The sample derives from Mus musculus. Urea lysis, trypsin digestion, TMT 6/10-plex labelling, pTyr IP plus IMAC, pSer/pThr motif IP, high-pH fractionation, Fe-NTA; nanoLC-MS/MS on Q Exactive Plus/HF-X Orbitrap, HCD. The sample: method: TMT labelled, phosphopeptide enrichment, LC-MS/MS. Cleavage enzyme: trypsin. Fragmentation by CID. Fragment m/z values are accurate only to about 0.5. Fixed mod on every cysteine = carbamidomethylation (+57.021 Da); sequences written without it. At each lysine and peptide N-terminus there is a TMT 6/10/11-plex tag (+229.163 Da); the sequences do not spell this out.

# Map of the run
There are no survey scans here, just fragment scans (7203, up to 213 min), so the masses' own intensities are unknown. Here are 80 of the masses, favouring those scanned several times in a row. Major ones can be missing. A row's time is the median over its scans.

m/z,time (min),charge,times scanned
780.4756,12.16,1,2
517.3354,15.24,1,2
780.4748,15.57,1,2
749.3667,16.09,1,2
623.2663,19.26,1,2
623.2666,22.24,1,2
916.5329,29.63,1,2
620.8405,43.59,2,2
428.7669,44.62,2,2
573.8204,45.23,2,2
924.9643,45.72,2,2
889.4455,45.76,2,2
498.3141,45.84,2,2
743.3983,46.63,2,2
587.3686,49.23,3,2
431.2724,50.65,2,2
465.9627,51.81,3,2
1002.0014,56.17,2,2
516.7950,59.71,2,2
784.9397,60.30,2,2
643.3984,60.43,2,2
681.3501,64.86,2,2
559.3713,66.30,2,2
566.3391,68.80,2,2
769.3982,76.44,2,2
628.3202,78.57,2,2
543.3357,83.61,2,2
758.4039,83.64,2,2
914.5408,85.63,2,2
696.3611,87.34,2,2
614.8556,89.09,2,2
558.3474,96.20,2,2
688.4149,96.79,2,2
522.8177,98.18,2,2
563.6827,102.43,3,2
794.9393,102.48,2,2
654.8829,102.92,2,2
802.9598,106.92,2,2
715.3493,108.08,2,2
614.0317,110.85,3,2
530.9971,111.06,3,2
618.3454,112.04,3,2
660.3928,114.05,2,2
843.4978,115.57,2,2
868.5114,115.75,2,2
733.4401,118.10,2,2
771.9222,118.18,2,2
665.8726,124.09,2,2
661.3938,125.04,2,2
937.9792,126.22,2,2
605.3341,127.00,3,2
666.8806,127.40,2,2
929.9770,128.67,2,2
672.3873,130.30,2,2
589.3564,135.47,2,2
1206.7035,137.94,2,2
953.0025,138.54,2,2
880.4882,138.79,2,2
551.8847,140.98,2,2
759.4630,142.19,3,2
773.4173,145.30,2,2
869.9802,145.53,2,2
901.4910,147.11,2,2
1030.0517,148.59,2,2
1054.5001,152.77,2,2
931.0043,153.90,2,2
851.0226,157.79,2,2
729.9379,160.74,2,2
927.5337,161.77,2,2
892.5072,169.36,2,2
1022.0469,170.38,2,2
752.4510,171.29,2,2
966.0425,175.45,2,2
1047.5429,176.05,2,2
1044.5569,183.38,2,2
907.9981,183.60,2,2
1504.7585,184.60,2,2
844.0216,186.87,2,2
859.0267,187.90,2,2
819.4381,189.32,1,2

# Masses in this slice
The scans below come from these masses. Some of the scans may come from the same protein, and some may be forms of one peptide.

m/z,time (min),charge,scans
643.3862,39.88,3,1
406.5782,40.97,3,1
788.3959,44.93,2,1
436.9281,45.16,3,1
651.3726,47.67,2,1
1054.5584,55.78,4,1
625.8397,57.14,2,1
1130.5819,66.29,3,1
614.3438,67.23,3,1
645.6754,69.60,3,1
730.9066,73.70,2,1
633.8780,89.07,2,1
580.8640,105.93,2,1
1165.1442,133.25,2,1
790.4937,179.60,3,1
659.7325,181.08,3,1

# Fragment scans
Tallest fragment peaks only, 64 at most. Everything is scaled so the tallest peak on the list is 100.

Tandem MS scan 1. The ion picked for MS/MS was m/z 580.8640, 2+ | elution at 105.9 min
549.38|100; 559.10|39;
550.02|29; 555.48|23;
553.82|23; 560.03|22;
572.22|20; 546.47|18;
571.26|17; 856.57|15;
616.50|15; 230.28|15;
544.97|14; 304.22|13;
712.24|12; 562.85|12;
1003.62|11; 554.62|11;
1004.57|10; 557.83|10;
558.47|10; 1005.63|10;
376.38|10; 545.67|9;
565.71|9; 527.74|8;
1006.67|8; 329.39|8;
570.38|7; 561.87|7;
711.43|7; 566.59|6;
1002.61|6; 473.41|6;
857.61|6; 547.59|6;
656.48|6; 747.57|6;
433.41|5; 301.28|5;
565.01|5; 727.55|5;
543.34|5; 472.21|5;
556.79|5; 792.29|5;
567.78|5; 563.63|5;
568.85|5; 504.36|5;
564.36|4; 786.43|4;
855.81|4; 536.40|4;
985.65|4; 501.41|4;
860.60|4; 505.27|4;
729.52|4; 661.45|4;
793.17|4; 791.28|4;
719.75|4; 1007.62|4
Explained peaks:
301.28  b1
711.43  b5-H2O
747.57  y7
786.43  b6
860.60  y8
Ranking:
* ALLTTGSLR (toss-up)
Protein: Synaptojanin-1 (Synj1, Q8CHC4), if the peptide is right

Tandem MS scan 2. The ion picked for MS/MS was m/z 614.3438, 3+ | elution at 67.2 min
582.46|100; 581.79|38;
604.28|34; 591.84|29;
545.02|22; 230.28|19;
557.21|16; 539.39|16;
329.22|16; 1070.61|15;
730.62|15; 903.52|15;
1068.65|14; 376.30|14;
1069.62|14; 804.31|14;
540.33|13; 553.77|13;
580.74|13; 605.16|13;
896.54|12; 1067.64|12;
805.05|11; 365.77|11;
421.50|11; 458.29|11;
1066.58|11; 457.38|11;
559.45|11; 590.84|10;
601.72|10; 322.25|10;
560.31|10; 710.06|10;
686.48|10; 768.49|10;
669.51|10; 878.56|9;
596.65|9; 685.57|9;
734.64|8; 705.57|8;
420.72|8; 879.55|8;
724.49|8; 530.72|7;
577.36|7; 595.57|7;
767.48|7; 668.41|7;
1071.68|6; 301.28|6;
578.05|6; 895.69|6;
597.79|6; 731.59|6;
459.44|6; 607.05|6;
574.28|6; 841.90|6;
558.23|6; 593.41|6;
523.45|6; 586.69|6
Explained peaks: -
Ranking: none found

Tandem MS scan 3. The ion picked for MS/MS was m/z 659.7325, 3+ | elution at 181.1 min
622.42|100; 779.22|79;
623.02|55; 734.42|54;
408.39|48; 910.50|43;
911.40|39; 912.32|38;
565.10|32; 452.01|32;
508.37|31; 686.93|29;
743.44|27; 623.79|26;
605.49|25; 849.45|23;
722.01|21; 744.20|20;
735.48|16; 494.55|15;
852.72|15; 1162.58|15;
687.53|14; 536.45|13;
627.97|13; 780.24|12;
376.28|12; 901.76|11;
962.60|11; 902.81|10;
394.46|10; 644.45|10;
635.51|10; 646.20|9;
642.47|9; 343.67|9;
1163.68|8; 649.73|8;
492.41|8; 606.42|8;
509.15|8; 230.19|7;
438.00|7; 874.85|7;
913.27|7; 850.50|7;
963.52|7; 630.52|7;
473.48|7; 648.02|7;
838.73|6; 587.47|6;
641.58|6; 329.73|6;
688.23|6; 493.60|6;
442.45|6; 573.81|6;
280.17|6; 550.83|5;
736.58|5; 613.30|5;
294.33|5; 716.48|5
Explained peaks:
343.67  b2++
408.39  b3++
452.01  b4++
492.41  y4
508.37  b5++
565.10  b6++
587.47  b1
605.49  y5
606.42  y5 isotope
622.42  b7++
646.20  y11++
686.93  b8++ or y12-H2O++
716.48  y6-H2O
734.42  y6
735.48  y6 isotope
743.44  b9++
779.22  b10++
849.45  y7
850.50  y7 isotope
852.72  b11++
962.60  y8
963.52  y8 isotope
1162.58  y10
1163.68  y10 isotope
Ranking:
* KVESLLDELAFVR (near certain)
Protein: Alpha-internexin (Ina, P46660)

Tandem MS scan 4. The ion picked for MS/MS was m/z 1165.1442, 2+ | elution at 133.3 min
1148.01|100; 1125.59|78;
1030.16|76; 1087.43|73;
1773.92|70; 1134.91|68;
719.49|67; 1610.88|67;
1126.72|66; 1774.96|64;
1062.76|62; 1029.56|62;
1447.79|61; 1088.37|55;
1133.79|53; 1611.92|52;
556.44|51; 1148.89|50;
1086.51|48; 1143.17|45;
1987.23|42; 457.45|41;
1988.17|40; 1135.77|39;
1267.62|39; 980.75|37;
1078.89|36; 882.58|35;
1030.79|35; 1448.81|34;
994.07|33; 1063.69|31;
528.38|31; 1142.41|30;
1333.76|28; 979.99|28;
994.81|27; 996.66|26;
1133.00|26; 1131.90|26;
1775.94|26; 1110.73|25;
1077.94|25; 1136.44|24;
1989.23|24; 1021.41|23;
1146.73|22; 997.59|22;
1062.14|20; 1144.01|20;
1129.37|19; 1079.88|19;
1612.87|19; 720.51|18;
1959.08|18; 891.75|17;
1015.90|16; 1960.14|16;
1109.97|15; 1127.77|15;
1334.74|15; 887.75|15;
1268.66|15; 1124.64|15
Explained peaks:
457.45  b2
528.38  a3
556.44  b3
719.49  b4
720.51  b4 isotope
882.58  b5
887.75  y13++
891.75  y5
994.07  y15++
996.66  b6
1062.76  y7
1063.69  y7 isotope
1125.59  b7
1126.72  b7 isotope
1133.79  y8
1267.62  b9
1268.66  b9 isotope
1333.76  y10
1334.74  y10 isotope
1447.79  y11
1448.81  y11 isotope
1610.88  y12
1611.92  y12 isotope
1773.92  y13
1774.96  y13 isotope
1959.08  b13
1960.14  b13 isotope
1987.23  y15
1988.17  y15 isotope
Ranking:
* INVYYNEAAGNKYVPR (near certain)
Protein: Tubulin beta-2A chain (Tubb2a, Q7TMM9)

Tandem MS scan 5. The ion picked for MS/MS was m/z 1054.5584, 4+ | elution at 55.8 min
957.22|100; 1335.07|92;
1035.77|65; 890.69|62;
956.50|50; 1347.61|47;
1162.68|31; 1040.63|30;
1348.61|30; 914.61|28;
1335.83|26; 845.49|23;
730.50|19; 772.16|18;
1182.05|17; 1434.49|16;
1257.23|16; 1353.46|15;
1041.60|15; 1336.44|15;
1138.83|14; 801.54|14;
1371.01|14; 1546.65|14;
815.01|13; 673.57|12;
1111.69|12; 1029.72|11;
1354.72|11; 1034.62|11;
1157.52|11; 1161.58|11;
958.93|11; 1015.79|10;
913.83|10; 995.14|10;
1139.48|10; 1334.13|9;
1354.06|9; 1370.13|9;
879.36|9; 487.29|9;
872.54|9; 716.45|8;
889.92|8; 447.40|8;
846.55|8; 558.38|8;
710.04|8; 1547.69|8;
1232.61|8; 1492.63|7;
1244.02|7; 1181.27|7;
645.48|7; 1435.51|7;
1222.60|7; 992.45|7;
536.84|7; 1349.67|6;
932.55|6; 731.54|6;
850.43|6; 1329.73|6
Explained peaks:
447.40  y2
487.29  b3
645.48  b5
673.57  y4
716.45  b6
730.50  y5
731.54  y5 isotope
801.54  y6
815.01  y18+++
845.49  b7
846.55  b7 isotope
872.54  y7
932.55  b8
956.50  y23+++
995.14  y24+++
1040.63  y9
1041.60  y9 isotope
1111.69  y10
1138.83  b30+++
1161.58  b11
1162.68  b31+++
1232.61  b12
1329.73  b13-H2O
1335.07  y20++
1347.61  b13
1348.61  b13 isotope
1370.13  y21++
1434.49  y23++
1546.65  b16
1547.69  b16 isotope
Ranking:
* AGEASAESTGAADGAAPEEGEAKKTEAPAAAGPEAK picked at isotope +1 (near certain)
Protein: Brain acid soluble protein 1 (Basp1, Q91XV3)

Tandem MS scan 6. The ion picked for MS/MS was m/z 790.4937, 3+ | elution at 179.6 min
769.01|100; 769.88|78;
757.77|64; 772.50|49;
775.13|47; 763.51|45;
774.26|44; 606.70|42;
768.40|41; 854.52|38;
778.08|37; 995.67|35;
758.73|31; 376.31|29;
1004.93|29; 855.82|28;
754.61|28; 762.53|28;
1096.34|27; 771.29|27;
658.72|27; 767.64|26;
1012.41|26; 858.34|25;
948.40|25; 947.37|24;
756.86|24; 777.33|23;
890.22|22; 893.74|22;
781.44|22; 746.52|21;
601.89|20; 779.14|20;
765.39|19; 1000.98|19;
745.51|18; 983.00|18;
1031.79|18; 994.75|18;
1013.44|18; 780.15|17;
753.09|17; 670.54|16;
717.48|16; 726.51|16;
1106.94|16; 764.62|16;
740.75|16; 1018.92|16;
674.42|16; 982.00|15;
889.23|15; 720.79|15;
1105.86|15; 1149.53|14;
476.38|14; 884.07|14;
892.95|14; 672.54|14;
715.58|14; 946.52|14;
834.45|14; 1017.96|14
Explained peaks: -
Ranking: no confident match

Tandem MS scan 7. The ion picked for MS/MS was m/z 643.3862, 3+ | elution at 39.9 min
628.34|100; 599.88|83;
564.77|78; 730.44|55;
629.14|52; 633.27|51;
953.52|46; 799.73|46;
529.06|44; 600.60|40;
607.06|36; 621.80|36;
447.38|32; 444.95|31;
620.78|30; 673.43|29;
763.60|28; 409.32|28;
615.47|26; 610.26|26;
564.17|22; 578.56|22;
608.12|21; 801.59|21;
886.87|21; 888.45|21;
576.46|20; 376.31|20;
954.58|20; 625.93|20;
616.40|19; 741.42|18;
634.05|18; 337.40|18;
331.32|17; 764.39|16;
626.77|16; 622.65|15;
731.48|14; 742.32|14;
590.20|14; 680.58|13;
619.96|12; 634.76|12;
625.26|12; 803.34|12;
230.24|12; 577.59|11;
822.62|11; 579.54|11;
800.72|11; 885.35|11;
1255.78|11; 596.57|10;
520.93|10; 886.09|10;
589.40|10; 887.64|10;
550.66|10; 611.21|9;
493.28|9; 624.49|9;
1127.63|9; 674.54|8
Explained peaks:
337.40  y4++
376.31  y1
409.32  b3++
444.95  b4++
447.38  y2
493.28  b5++
520.93  y9++
529.06  b6++
564.77  b7++
576.46  y3
599.88  b8++
620.78  y11++
628.34  b9++
673.43  y4
674.54  y4 isotope
730.44  y5
731.48  y5 isotope
741.42  b11++
801.59  y6
888.45  b4
1127.63  b7
1255.78  b9
Ranking:
* KTEAPAAAGPEAK (near certain)
Protein: Brain acid soluble protein 1 (Basp1, Q91XV3)

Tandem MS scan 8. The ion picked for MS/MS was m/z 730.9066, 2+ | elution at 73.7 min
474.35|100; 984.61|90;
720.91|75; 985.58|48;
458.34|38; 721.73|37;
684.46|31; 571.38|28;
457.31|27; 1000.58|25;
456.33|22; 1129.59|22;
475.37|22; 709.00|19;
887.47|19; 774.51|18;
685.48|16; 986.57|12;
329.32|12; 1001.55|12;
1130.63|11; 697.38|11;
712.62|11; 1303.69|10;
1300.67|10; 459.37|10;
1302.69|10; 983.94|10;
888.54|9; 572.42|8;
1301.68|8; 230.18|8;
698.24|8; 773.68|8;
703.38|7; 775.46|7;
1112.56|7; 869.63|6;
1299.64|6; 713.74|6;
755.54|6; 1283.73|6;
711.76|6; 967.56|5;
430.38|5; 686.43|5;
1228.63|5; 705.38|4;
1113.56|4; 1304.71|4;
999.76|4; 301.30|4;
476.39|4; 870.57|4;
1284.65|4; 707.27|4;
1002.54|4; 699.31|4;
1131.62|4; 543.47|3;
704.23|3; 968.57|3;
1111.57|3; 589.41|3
Explained peaks: -
Ranking: unassigned

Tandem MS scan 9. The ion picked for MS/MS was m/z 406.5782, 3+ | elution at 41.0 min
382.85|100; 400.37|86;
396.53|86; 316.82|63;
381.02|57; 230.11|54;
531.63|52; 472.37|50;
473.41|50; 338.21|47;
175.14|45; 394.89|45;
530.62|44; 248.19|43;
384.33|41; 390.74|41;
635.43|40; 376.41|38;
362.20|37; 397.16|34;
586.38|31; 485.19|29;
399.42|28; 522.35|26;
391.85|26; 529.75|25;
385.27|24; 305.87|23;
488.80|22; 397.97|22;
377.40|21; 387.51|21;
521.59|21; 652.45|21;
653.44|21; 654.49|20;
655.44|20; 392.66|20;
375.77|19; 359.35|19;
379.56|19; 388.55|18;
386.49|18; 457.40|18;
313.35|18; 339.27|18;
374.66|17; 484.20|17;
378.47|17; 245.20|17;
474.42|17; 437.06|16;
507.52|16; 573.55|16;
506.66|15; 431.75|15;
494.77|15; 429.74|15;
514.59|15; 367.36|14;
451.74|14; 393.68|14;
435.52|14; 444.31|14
Explained peaks: -
Ranking: not identified

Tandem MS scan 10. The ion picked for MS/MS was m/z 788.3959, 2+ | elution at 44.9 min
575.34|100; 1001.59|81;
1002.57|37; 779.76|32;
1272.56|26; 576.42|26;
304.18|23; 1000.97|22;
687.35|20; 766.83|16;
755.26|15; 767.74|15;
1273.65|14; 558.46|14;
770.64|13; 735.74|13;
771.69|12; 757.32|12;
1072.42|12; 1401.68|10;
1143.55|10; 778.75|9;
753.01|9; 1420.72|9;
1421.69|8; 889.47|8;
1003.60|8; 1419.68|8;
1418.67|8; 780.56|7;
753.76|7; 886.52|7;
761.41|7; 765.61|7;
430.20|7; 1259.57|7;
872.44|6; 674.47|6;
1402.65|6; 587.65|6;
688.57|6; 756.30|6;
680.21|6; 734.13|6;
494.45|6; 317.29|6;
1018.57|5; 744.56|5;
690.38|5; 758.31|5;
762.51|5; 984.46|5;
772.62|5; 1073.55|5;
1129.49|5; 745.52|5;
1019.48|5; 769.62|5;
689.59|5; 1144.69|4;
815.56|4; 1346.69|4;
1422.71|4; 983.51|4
Explained peaks:
304.18  y2
317.29  b1
430.20  b2
558.46  b3
575.34  y5
576.42  y5 isotope
687.35  b4
690.38  y6
761.41  y7
779.76  precursor-H2O++
815.56  b5
872.44  y8-NH3
886.52  b6
889.47  y8
983.51  b7-H2O
984.46  b7-NH3
1001.59  b7
1002.57  b7 isotope
1018.57  y9
1072.42  b8
1073.55  b8 isotope
1129.49  y10-NH3
1143.55  b9
1144.69  b9 isotope
1259.57  y11
1272.56  b10
1273.65  b10 isotope
1401.68  b11
1402.65  b11 isotope
Ranking:
* SLQEQADAAEER (near certain)
Protein: Tropomyosin 1, alpha (Tpm1, E9Q455)

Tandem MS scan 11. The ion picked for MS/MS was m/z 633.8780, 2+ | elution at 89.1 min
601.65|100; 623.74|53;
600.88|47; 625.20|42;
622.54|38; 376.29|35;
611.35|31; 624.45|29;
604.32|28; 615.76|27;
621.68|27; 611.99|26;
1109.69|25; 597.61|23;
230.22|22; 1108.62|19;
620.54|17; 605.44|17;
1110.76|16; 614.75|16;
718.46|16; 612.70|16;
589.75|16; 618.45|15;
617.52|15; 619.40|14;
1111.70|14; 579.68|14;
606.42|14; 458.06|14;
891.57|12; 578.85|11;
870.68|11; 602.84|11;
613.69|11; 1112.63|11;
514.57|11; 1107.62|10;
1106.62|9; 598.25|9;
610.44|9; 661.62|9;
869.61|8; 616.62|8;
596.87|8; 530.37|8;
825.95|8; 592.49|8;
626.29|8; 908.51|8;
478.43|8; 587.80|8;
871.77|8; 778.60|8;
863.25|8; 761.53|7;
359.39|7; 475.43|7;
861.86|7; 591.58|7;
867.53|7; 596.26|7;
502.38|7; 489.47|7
Explained peaks:
359.39  y1-NH3
376.29  y1
475.43  y2
502.38  a3
530.37  b3
604.32  y3-H2O
622.54  y3
625.20  precursor-H2O++
891.57  b6
Ranking:
* SNVDFVK (toss-up)
Protein: Heat shock 70 kDa protein 12A (Hspa12a, Q8K0U4), if the peptide is right

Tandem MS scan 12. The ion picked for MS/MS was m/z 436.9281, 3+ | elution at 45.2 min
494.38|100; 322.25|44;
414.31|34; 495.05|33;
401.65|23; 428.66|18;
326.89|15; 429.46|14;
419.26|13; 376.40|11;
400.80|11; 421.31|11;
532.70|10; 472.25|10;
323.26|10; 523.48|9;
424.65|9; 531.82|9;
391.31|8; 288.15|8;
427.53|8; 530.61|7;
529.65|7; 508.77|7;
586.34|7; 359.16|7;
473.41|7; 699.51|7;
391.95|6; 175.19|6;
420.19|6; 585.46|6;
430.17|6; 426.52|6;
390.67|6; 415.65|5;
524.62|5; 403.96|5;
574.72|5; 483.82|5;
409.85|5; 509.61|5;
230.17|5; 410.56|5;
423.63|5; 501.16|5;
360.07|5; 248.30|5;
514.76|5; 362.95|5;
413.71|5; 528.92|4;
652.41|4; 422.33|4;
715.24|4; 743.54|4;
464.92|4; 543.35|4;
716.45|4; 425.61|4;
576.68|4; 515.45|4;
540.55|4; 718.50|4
Explained peaks:
175.19  y1
359.16  y3
419.26  b5++
472.25  y4
523.48  b2
586.34  y5
699.51  y6
Ranking:
* HRSLNLPSR (likely)
Protein: Unconventional myosin-XV (Myo15a, Q9QZZ4), if the peptide is right

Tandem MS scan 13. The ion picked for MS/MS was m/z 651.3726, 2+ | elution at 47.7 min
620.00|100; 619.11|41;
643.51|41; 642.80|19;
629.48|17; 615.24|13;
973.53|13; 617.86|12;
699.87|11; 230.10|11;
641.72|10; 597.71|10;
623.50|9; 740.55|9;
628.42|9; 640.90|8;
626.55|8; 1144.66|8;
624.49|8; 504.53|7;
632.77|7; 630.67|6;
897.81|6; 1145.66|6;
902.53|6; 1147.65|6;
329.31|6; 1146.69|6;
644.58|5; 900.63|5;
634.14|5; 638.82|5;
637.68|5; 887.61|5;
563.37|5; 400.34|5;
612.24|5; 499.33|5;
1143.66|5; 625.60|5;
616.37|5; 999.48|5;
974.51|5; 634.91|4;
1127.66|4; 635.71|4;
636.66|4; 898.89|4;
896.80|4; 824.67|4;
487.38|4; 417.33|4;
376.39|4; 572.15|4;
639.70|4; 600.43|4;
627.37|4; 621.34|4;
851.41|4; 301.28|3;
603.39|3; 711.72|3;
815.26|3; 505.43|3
Explained peaks:
301.28  a1
329.31  b1
400.34  b2
487.38  b3
626.55  y5-NH3
627.37  y5-NH3 isotope
643.51  y5
644.58  y5 isotope
740.55  y6-H2O
900.63  b7
902.53  y8
973.53  y9
974.51  y9 isotope
999.48  b8
1127.66  b9
Ranking:
* VASGDLQVQR (likely)
Protein: Immunoglobulin superfamily member 8 (Igsf8, Q8R366), if the peptide is right

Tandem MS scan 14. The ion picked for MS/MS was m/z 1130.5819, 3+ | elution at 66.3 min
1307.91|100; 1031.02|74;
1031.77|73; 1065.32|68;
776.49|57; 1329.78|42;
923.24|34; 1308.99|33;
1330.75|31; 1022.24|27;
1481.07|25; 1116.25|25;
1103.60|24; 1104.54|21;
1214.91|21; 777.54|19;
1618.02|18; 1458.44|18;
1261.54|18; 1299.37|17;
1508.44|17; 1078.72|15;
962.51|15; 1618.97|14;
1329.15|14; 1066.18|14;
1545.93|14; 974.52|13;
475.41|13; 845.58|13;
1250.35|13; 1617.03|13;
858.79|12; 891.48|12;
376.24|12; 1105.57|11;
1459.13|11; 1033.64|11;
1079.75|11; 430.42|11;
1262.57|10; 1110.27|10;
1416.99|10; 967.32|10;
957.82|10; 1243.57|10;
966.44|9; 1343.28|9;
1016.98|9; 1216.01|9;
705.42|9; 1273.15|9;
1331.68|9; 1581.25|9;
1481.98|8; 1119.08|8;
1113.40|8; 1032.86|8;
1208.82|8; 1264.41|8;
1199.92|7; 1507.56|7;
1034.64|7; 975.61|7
Explained peaks:
376.24  y1
475.41  y2
705.42  y4
776.49  y5
777.54  y5 isotope
858.79  b13++
891.48  y6
923.24  b14++
962.51  y7
966.44  b15++
974.52  b8
975.61  b8 isotope
1016.98  y15++
1031.02  b16++
1033.64  y8
1034.64  y8 isotope
1065.32  y16++
1103.60  b9
1104.54  y9
1105.57  y9 isotope
1208.82  y19++
1214.91  b20++
1243.57  b11-H2O
1250.35  b21++
1261.54  b11
1262.57  b11 isotope
1264.41  y20-H2O++
1273.15  y20++
1307.91  b22++
1329.78  y11
1330.75  y11 isotope
1343.28  b23++
1416.99  y23++
1458.44  b25++
1481.07  y25++
1507.56  b26++
Ranking:
* AEGAGTEEEGTPKESEPQAAADATEVK (near certain)
Protein: Brain acid soluble protein 1 (Basp1, Q91XV3)

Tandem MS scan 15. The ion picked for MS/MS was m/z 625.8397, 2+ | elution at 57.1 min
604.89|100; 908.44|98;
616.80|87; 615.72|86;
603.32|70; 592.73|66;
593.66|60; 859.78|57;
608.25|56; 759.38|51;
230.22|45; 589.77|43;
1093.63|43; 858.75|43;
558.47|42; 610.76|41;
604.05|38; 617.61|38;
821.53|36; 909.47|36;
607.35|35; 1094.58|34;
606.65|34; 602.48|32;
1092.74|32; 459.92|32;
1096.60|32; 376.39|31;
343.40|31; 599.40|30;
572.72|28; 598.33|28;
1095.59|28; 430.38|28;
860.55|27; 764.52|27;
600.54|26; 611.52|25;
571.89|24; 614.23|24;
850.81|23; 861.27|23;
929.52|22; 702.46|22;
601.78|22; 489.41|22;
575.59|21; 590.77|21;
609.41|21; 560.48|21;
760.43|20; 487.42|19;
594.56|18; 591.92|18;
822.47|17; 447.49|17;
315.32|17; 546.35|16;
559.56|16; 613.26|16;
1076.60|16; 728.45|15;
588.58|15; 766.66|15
Explained peaks:
315.32  a1
343.40  b1
430.38  b2
487.42  b3
616.80  precursor-H2O++
764.52  y8
821.53  y9
822.47  y9 isotope
908.44  y10
909.47  y10 isotope
929.52  b9
1076.60  b10
Ranking:
* LSGPGGSGSFR (likely)
Protein: Alpha-internexin (Ina, P46660), if the peptide is right

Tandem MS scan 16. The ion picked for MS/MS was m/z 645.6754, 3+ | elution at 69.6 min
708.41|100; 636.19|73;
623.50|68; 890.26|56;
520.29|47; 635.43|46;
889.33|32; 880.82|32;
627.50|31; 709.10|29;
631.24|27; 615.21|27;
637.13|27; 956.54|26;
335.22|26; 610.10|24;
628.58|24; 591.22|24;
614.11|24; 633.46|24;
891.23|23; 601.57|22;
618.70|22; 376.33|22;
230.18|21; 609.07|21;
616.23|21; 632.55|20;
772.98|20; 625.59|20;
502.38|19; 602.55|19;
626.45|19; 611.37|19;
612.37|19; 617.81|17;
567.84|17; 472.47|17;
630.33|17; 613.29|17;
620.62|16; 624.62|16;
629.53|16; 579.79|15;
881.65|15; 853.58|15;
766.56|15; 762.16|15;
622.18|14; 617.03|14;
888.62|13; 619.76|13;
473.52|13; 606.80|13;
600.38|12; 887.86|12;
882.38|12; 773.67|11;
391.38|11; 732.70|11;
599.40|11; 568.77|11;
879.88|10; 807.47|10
Explained peaks:
391.38  y3
472.47  b2
502.38  y4-H2O
520.29  y4
567.84  y8++
601.57  b3
632.55  y9++
635.43  y5
708.41  b9++
732.70  y11++
772.98  b10++
880.82  b12++
Ranking:
* LEEAEKAADESER (near certain)
Protein: Tropomyosin 1, alpha (Tpm1, E9Q455) (or a close relative)

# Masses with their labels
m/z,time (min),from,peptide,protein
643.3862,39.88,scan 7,KTEAPAAAGPEAK,Basp1
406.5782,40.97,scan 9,no label,-
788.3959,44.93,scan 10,SLQEQADAAEER,Tpm1
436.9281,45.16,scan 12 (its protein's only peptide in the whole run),HRSLNLPSR (uncertain),"Myo15a, if the peptide is right (rests on one peptide)"
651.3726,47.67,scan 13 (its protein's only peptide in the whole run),VASGDLQVQR (uncertain),"Igsf8, if the peptide is right (rests on one peptide)"
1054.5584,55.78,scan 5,AGEASAESTGAADGAAPEEGEAKKTEAPAAAGPEAK picked at isotope +1,Basp1
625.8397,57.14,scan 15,LSGPGGSGSFR (uncertain),"Ina, if the peptide is right"
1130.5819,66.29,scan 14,AEGAGTEEEGTPKESEPQAAADATEVK,Basp1
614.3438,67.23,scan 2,no label,-
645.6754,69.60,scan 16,LEEAEKAADESER,Tpm1 (or a close relative)
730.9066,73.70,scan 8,no label,-
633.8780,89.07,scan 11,SNVDFVK (only a guess),"Hspa12a, if the peptide is right"
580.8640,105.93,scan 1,ALLTTGSLR (uncertain),"Synj1, if the peptide is right"
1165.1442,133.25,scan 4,INVYYNEAAGNKYVPR,Tubb2a
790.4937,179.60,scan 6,no label,-
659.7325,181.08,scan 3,KVESLLDELAFVR,Ina

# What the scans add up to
- Scans 5, 7 and 14: 3 peptides of Brain acid soluble protein 1 (Basp1, Q91XV3). These scans cover residues 26-52 and 124-159 of its 226 residues.
- Scans 10 and 16: 2 peptides of Tropomyosin 1, alpha (Tpm1, E9Q455). These scans cover residues 16-27 and 77-89 of its 251 residues. 1 of the peptides could also come from a close relative.